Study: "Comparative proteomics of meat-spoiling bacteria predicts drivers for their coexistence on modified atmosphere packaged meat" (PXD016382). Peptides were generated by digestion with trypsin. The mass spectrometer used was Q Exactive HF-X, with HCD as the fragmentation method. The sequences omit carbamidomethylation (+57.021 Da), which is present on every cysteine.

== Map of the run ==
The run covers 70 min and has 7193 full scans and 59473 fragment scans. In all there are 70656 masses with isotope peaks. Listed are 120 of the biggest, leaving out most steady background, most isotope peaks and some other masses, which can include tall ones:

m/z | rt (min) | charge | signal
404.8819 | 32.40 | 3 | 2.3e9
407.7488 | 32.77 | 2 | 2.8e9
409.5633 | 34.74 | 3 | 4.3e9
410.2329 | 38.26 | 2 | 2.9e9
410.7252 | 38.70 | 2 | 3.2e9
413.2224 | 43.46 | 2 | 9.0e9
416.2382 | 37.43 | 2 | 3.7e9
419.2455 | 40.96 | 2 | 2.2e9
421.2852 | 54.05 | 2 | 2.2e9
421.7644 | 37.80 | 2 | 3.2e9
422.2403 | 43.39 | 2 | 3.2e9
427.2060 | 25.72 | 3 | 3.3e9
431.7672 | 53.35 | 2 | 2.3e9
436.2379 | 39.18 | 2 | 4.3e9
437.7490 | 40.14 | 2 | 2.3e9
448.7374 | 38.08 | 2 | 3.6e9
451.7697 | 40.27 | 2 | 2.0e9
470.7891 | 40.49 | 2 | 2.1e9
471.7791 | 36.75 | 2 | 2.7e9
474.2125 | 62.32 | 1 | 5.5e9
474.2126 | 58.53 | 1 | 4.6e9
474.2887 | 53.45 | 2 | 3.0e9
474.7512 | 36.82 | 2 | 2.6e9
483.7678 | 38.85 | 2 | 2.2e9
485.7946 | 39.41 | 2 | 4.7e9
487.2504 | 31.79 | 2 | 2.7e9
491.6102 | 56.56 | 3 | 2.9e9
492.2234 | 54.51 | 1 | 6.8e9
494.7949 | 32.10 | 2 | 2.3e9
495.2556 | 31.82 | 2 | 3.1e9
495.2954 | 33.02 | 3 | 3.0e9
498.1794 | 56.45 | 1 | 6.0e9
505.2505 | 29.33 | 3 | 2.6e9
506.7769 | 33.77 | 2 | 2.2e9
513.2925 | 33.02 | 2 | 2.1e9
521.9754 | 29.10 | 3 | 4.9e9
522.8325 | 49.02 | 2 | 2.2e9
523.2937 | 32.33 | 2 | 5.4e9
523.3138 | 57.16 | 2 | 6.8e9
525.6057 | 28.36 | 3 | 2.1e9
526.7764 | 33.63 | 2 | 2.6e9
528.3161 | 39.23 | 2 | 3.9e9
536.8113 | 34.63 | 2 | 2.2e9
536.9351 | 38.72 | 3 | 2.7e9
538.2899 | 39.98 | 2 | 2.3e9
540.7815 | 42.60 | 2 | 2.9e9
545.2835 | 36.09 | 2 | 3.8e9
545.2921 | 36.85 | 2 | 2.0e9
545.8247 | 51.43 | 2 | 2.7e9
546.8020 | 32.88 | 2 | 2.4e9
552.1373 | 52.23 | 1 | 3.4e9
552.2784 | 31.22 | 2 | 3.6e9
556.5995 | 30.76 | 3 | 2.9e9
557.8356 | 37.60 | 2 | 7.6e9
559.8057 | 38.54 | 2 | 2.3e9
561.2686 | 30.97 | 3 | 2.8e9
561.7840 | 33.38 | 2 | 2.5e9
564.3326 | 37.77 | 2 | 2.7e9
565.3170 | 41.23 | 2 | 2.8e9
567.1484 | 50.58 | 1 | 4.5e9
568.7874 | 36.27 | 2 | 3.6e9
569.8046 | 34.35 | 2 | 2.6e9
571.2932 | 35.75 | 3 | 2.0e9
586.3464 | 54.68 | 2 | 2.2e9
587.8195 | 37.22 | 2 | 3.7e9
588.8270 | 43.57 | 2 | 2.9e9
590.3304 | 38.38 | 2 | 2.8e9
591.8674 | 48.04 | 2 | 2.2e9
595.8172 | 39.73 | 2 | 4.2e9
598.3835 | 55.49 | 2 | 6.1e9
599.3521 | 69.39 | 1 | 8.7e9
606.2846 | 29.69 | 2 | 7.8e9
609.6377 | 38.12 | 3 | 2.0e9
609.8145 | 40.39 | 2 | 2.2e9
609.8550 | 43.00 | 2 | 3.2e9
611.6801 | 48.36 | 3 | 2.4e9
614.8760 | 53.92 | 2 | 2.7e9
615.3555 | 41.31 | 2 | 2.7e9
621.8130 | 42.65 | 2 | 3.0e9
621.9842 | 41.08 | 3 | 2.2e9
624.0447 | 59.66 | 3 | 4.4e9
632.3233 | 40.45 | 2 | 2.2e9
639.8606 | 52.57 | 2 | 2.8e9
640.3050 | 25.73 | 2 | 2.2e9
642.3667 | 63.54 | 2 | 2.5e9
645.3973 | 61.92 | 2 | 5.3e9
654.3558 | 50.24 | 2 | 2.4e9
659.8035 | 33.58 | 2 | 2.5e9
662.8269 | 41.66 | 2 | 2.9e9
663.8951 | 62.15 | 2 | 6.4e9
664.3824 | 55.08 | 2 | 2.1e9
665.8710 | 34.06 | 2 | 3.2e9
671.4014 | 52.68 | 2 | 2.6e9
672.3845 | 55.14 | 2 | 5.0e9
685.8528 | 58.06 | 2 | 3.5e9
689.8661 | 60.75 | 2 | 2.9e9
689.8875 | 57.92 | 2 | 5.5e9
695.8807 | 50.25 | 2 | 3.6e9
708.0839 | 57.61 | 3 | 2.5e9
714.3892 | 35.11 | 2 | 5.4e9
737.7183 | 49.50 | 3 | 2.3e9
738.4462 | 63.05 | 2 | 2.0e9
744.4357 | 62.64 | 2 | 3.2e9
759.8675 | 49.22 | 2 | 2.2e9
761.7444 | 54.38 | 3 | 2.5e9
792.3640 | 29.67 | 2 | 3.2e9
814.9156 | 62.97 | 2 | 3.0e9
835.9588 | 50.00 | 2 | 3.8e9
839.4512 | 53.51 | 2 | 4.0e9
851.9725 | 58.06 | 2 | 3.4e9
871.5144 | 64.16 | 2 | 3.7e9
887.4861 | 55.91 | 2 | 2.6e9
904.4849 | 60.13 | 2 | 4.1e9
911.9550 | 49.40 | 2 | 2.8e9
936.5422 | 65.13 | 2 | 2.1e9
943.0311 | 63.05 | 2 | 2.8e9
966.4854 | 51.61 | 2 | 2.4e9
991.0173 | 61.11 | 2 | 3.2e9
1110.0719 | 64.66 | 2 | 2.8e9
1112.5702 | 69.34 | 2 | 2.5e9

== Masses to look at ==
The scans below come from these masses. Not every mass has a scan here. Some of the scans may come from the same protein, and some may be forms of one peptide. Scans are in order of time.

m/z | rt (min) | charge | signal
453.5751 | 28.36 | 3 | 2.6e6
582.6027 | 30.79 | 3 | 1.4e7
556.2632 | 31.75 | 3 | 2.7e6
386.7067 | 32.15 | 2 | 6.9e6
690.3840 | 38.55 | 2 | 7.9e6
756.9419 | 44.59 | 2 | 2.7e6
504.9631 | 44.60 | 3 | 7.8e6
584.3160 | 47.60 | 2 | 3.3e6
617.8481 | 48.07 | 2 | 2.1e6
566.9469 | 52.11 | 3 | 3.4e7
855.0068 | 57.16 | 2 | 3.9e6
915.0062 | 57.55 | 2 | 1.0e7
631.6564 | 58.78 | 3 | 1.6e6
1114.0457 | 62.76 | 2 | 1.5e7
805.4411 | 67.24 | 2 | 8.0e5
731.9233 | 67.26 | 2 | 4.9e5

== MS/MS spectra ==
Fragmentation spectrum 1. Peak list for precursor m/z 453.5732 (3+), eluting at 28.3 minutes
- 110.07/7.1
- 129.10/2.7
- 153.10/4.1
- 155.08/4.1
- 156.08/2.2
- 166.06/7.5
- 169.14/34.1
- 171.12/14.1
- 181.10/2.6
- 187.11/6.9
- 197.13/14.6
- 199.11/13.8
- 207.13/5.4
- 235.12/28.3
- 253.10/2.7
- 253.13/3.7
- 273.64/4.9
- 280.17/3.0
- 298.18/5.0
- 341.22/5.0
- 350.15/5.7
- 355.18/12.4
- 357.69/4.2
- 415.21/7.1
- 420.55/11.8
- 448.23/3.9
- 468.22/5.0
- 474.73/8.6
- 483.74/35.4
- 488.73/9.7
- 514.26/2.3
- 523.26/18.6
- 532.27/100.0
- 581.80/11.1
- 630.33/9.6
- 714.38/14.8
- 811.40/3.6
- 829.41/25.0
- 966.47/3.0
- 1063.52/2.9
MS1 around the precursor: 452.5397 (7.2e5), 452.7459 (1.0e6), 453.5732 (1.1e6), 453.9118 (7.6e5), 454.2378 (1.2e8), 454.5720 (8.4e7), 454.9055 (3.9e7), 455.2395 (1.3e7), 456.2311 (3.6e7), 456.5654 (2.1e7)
Peak labels: none made
Best hit: not identified

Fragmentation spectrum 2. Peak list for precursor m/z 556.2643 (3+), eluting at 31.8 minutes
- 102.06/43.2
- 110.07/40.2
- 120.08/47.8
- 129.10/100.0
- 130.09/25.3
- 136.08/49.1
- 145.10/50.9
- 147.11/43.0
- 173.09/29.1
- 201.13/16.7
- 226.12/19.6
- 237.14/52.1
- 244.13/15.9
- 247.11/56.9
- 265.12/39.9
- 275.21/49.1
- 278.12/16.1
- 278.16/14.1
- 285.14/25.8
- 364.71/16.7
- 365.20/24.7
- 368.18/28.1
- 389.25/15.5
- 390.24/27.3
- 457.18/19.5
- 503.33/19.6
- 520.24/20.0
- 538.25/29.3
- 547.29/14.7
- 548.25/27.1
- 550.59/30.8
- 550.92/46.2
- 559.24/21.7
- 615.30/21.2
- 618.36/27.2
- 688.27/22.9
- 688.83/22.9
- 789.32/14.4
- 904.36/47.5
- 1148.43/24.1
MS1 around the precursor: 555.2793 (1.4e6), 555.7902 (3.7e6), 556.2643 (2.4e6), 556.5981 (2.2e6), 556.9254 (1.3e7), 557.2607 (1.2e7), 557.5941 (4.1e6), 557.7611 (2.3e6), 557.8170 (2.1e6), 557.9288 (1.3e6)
Peak labels: none made
Best hit: unassigned

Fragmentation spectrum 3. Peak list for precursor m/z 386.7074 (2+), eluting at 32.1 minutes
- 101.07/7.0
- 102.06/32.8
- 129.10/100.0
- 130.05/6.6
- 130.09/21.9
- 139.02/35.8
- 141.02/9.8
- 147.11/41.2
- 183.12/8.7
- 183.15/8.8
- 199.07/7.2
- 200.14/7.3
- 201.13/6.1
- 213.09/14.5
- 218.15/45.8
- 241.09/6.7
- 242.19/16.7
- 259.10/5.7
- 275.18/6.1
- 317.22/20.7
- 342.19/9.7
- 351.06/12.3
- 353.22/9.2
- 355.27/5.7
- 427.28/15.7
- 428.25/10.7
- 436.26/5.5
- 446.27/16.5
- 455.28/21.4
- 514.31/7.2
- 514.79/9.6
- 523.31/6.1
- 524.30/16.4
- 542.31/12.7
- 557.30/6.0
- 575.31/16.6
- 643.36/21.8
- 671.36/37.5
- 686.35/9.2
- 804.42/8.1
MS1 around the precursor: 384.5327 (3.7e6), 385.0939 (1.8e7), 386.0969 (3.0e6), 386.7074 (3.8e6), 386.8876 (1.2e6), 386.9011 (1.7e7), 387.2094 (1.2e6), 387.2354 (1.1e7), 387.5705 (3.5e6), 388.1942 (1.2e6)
Peak labels: 199.07 is b(2)-NH3, 557.30 is y(5), 671.36 is y(6)
Best hit: TNDPAVR
Match probability: 0.90

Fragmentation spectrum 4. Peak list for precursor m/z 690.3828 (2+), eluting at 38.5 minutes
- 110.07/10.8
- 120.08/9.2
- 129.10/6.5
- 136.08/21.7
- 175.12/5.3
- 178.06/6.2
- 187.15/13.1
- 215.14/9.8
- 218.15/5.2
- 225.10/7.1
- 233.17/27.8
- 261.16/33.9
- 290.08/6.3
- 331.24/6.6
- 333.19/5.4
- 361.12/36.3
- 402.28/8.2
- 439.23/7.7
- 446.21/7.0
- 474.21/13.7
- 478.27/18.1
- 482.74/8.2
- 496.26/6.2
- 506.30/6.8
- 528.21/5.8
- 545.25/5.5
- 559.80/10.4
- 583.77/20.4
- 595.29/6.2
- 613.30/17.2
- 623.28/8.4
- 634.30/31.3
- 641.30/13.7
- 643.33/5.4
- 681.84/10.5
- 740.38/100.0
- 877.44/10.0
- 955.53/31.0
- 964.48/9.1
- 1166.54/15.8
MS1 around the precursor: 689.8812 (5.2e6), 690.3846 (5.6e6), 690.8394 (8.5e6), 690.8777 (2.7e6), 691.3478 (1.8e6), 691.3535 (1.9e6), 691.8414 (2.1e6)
Peak labels: none made
Best hit: no confident match

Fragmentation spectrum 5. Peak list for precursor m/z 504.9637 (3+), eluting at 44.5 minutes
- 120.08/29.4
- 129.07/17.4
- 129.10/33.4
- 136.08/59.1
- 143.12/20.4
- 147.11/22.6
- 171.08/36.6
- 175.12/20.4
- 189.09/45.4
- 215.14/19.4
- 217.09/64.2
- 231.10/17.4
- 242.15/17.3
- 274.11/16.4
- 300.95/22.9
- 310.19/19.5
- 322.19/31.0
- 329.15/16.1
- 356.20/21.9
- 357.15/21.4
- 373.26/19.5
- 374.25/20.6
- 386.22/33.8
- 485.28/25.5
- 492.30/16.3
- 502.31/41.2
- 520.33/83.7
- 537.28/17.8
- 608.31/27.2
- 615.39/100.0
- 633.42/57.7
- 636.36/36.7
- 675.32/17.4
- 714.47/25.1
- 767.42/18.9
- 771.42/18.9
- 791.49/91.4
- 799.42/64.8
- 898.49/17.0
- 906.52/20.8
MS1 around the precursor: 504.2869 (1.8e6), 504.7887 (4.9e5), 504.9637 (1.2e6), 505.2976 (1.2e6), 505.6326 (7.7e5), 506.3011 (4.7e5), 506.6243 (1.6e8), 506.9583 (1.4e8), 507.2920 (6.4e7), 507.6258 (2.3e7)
Peak labels: 129.10 is y(1)-H2O, 136.08 is imm. Y, 143.12 is a(2), 147.11 is y(1), 242.15 is b(3), 322.19 is int. AHL, 356.20 is int. LQN, 374.25 is y(3), 485.28 is y(4)-NH3, 492.30 is b(5), 502.31 is y(4), 615.39 is y(5), 636.36 is b(7), 714.47 is y(6), 799.42 is b(8), 898.49 is b(9)
Best hit: AVAHLSGYVLQNIK
Match probability: 0.99
Probably co-isolated: TDGTIFVVR [z=2] - 175.12 is y(1), 217.09 is b(2), 274.11 is b(3), 373.26 is y(3), 520.33 is y(4), 633.42 is y(5), 791.49 is y(7), 906.52 is y(8)

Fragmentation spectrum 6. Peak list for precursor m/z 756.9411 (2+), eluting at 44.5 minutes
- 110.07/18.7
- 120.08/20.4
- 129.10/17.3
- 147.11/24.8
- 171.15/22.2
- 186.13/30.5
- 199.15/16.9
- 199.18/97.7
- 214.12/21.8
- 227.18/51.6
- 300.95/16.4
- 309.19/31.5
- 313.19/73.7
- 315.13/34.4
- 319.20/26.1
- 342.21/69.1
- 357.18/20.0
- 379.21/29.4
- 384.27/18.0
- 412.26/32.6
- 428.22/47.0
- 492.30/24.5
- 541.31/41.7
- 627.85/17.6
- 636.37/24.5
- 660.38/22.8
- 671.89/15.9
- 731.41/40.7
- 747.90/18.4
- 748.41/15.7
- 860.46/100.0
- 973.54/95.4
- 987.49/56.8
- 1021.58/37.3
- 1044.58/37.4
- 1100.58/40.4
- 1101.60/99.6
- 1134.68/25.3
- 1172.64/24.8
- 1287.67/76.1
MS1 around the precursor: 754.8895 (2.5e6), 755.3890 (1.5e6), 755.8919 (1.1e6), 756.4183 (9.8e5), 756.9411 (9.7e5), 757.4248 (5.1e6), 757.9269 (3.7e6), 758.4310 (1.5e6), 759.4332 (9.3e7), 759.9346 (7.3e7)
Peak labels: 110.07 is imm. H, 129.10 is y(1)-H2O, 147.11 is y(1), 379.21 is b(4), 492.30 is b(5), 627.85 is y(11)-NH3^2+, 636.37 is y(11)^2+, 671.89 is y(12)^2+, 1021.58 is y(9), 1134.68 is y(10)
Best hit: AVAHLSGYVLQNIK
Match probability: 0.90

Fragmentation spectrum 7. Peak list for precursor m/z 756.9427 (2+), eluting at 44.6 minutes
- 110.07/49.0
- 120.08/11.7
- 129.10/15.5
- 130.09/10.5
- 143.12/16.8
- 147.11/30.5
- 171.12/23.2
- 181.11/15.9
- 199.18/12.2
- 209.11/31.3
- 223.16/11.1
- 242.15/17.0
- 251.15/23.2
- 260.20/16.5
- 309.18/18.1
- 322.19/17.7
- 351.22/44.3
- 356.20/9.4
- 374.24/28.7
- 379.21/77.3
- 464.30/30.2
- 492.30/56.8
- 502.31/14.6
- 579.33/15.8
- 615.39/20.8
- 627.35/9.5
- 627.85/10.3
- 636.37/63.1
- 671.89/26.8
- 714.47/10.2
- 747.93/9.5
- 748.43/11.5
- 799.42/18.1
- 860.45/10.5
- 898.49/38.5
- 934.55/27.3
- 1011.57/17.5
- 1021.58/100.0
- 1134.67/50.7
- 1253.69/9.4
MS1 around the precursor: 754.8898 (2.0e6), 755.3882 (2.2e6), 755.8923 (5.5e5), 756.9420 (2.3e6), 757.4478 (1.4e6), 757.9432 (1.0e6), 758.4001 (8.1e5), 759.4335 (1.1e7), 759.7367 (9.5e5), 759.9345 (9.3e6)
The same neutral mass as scan 5, in a different charge state and at about the same time. The peaks in common include that scan's b(3), b(5), b(8), b(9), y(1), y(3), y(4) and y(5).
Peak labels: 110.07 is imm. H, 129.10 is y(1)-H2O, 130.09 is y(1)-NH3, 143.12 is a(2), 147.11 is y(1), 171.12 is b(2), 181.11 is int. AH-CO, 209.11 is int. AH, 223.16 is int. HL-CO, 242.15 is b(3), 251.15 is int. HL, 260.20 is y(2), 322.19 is int. AHL, 351.22 is a(4), 356.20 is int. LQN, 374.24 is y(3), 379.21 is b(4), 464.30 is a(5), 492.30 is b(5), 502.31 is y(4), 579.33 is b(6), 615.39 is y(5), 627.85 is y(11)-NH3^2+, 636.37 is y(11)^2+, 671.89 is y(12)^2+, 747.93 is p-H2O^2+, 748.43 is p-NH3^2+, 799.42 is b(8), 898.49 is b(9), 934.55 is y(8), 1011.57 is b(10), 1021.58 is y(9), 1134.67 is y(10), 1253.69 is b(12)
Best hit: AVAHLSGYVLQNIK
Match probability: 0.99

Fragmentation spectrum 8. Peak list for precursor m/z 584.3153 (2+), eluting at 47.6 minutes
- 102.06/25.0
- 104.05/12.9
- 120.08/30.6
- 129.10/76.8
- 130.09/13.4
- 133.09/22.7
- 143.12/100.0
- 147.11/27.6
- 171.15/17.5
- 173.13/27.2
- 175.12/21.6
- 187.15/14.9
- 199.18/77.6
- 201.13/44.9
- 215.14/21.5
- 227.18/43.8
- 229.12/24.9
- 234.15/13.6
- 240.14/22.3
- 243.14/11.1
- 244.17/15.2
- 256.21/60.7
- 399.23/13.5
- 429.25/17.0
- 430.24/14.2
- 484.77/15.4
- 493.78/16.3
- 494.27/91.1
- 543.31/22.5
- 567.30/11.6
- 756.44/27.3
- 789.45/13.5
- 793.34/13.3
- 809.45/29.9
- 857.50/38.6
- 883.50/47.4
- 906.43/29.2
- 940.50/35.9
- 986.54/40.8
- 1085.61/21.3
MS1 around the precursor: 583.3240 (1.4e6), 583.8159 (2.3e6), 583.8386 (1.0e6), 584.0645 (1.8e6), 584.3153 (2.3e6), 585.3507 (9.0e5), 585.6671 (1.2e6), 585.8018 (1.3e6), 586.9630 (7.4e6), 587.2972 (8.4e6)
Peak labels: none made
Best hit: no reliable match

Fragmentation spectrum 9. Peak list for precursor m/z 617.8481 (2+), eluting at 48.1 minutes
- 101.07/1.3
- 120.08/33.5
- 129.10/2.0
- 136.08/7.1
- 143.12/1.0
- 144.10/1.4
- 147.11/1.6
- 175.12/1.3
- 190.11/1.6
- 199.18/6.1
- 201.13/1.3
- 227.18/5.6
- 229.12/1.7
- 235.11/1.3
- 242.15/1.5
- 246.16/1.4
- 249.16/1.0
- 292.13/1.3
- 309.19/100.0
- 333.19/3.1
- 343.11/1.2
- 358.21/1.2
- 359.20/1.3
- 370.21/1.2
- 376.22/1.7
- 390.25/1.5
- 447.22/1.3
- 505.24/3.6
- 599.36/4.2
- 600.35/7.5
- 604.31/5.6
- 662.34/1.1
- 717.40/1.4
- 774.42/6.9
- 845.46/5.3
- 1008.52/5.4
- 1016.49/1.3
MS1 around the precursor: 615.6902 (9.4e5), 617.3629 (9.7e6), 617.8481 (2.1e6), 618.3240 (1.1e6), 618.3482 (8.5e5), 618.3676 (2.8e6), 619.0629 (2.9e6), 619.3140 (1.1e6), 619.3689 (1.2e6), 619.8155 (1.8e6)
Peak labels: 136.08 is imm. Y, 175.12 is y(1), 199.18 is a(2), 227.18 is b(2), 242.15 is int. AGI, 292.13 is int. YAG, 333.19 is y(3), 359.20 is y(7)^2+, 390.25 is b(3), 505.24 is y(5), 604.31 is y(6), 717.40 is y(7), 774.42 is y(8), 845.46 is y(9), 1008.52 is y(10)
Best hit: LLYAGIVGDTGR
Match probability: 0.90

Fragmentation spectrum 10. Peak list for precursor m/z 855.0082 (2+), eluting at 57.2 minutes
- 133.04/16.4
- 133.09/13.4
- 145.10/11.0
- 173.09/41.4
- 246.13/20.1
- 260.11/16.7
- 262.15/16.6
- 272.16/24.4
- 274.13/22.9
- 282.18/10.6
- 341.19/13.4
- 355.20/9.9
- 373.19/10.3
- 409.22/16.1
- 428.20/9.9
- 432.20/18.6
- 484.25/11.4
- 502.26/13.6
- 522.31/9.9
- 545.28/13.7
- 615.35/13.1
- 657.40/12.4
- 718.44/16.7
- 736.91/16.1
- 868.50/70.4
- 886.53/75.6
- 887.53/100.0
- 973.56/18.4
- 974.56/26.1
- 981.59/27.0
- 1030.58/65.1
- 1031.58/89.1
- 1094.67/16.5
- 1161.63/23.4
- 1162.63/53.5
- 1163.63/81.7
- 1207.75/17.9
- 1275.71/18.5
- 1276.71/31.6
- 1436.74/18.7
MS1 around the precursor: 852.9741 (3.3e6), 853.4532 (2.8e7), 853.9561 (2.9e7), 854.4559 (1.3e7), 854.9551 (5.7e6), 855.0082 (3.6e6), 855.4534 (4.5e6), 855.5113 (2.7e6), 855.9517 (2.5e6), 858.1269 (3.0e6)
Peak labels: 484.25 is b(5)-H2O, 502.26 is b(5), 615.35 is b(6), 657.40 is y(6), 868.50 is y(8), 981.59 is y(9), 1094.67 is y(10), 1207.75 is y(11)
Best hit: LSDSVLLLPNPQTIAK
Match probability: 0.90

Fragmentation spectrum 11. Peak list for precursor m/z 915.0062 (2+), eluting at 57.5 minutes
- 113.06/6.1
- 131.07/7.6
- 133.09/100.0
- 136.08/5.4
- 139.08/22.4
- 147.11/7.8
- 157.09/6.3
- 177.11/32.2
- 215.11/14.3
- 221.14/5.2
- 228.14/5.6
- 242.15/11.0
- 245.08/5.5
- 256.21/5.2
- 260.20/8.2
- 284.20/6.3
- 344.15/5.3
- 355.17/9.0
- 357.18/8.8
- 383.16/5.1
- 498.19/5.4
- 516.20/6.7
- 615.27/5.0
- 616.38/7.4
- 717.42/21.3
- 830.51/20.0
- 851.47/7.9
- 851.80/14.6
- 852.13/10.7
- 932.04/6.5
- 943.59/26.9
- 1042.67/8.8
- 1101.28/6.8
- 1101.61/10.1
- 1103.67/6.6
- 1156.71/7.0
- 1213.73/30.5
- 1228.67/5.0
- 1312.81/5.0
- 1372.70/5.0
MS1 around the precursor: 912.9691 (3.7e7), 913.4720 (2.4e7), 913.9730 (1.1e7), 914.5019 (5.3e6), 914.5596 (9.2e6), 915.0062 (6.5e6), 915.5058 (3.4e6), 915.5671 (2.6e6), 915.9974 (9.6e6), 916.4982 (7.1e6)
Peak labels: 147.11 is y(1), 215.11 is b(2), 260.20 is y(2), 344.15 is b(3), 357.18 is int. NEI, 498.19 is b(5)-H2O, 516.20 is b(5), 615.27 is b(6), 616.38 is y(5), 717.42 is y(6), 830.51 is y(7), 943.59 is y(8), 1042.67 is y(9), 1156.71 is y(10), 1213.73 is y(11), 1312.81 is y(12)
Best hit: VDEN[+0.9840]GVGNVLLTNEILK as its M+1 isotope
Match probability: 0.90

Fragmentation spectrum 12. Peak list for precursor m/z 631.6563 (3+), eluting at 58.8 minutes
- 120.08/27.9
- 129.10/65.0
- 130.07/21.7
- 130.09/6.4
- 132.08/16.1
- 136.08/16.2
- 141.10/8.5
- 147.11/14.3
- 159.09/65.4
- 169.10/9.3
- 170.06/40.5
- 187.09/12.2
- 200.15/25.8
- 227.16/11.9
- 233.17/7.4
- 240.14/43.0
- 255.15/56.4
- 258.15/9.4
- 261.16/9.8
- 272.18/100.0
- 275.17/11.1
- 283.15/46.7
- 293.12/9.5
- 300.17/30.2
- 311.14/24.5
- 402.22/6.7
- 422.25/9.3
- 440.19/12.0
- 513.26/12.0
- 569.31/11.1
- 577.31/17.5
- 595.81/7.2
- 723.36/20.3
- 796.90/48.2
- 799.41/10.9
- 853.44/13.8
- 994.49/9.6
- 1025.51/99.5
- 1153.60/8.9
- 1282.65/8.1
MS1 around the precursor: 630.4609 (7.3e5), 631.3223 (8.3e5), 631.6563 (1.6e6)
Peak labels: none made
Best hit: unassigned

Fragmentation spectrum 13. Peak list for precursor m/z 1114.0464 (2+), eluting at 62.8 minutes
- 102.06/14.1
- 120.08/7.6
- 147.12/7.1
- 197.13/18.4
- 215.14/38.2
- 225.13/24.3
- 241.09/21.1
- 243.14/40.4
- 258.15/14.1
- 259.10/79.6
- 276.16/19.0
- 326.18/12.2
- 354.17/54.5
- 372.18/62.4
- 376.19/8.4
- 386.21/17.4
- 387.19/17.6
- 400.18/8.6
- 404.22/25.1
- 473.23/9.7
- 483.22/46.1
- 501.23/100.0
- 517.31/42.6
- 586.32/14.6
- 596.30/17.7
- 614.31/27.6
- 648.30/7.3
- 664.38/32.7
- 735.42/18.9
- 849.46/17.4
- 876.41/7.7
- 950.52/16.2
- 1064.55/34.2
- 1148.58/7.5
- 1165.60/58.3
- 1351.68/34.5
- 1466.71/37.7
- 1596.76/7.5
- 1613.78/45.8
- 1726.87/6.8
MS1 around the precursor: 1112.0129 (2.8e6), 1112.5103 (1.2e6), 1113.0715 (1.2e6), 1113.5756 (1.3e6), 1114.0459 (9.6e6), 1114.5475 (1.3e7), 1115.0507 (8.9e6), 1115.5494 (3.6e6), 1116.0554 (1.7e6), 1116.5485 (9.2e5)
Peak labels: 102.06 is a(1), 120.08 is imm. F, 147.12 is y(1), 215.14 is a(2), 225.13 is b(2)-H2O, 241.09 is int. EE-H2O, 243.14 is b(2), 258.15 is y(2)-H2O, 259.10 is int. EE, 276.16 is y(2), 354.17 is b(3)-H2O, 372.18 is b(3), 376.19 is int. IFD, 386.21 is y(3)-H2O, 387.19 is y(3)-NH3, 404.22 is y(3), 473.23 is a(4), 483.22 is b(4)-H2O, 501.23 is b(4), 517.31 is y(4), 586.32 is a(5), 596.30 is b(5)-H2O, 614.31 is b(5), 664.38 is y(5), 735.42 is y(6), 849.46 is y(7), 876.41 is b(7), 1064.55 is y(9), 1148.58 is y(10)-NH3, 1165.60 is y(10), 1351.68 is y(11), 1466.71 is y(12), 1596.76 is y(13)-NH3, 1613.78 is y(13), 1726.87 is y(14)
Best hit: EIEEIFDWTNTNAFLQEK
Match probability: 0.99

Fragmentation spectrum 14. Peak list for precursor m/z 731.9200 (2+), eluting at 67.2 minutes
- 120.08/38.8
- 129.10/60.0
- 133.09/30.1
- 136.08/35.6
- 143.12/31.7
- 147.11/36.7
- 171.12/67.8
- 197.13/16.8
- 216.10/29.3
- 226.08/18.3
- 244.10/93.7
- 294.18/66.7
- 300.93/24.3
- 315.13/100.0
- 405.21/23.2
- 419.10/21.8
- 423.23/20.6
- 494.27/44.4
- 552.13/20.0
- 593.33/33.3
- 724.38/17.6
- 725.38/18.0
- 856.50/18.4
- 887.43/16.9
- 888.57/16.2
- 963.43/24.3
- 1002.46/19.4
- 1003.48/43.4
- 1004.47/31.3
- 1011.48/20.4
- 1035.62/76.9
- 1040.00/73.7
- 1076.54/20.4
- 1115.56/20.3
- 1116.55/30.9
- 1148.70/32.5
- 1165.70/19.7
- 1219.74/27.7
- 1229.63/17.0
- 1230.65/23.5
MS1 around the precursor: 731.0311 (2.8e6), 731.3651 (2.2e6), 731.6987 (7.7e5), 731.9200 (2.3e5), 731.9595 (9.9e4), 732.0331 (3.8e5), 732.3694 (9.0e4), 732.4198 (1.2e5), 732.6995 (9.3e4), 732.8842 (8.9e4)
Peak labels: 120.08 is imm. F, 129.10 is y(1)-H2O, 147.11 is y(1), 216.10 is a(2), 226.08 is b(2)-H2O, 244.10 is b(2), 315.13 is b(3), 1035.62 is y(9), 1148.70 is y(10), 1219.74 is y(11)
Best hit: NEAIFTEILTAIK
Match probability: 0.90

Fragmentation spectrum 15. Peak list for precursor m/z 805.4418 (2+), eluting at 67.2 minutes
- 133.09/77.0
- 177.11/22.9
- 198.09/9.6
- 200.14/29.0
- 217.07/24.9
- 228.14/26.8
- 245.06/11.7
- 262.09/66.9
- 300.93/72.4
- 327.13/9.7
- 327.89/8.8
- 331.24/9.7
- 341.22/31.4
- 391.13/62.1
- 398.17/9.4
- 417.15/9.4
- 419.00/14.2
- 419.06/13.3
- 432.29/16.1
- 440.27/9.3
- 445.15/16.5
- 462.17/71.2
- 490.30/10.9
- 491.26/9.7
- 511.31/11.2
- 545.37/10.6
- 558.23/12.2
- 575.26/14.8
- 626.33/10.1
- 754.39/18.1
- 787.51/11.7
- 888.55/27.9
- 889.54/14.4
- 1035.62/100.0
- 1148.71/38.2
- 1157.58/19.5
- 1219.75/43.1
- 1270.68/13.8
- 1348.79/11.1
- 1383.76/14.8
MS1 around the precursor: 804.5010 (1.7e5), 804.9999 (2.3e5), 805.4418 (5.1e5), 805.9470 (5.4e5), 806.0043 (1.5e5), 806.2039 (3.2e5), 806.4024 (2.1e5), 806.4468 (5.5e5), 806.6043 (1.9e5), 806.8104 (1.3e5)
Against scan 14, the neutral mass is about 147.04 Da heavier. Recurring here: that scan's y(9), y(10) and y(11). Moved by the same mass: scan 14's b(2) to 391.13 (b(3) here), b(3) to 462.17 (b(4) here).
Peak labels: 198.09 is b(2)-CH4SO, 245.06 is b(2)-NH3, 262.09 is b(2), 327.13 is b(3)-CH4SO, 331.24 is y(3), 391.13 is b(3), 398.17 is b(4)-CH4SO, 432.29 is y(4), 445.15 is b(4)-NH3, 462.17 is b(4), 545.37 is y(5), 558.23 is b(5)-NH3, 575.26 is b(5), 888.55 is y(8), 1035.62 is y(9), 1148.71 is y(10), 1219.75 is y(11), 1348.79 is y(12)
Best hit: M[+15.9949]NEAIFTEILTAIK
Match probability: 0.99

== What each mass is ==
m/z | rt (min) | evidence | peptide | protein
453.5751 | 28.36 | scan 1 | unknown | -
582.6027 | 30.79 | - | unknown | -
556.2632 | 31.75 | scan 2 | unknown | -
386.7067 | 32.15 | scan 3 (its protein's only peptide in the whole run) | TNDPAVR | Amidohydrolase (A0AAW9K251) (rests on one peptide)
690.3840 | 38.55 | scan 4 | unknown | -
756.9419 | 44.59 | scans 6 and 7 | AVAHLSGYVLQNIK | DHH family phosphoesterase (A0A7Z8CWL4)
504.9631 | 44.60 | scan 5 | AVAHLSGYVLQNIK | DHH family phosphoesterase (A0A7Z8CWL4)
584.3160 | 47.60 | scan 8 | unknown | -
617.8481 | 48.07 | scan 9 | LLYAGIVGDTGR | DHH family phosphoesterase (A0A7Z8CWL4)
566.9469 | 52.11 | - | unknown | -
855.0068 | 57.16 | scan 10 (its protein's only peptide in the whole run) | LSDSVLLLPNPQTIAK | DUF2334 domain-containing protein (A0A5F0MFU2) (rests on one peptide)
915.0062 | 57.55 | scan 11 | VDEN[+0.9840]GVGNVLLTNEILK as its M+1 isotope | DHH family phosphoesterase (A0A7Z8CWL4)
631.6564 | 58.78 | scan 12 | unknown | -
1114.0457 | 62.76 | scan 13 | EIEEIFDWTNTNAFLQEK | nrdF
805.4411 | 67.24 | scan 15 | M[+15.9949]NEAIFTEILTAIK | DHH family phosphoesterase (A0A7Z8CWL4)
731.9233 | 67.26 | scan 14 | NEAIFTEILTAIK | DHH family phosphoesterase (A0A7Z8CWL4)

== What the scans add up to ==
- Scans 5, 6, 7, 9, 11, 14 and 15: 5 peptides of DHH family phosphoesterase (CKN69_12335, A0A7Z8CWL4). These scans cover residues 1-14, 151-162 and 199-229 of its 318 residues.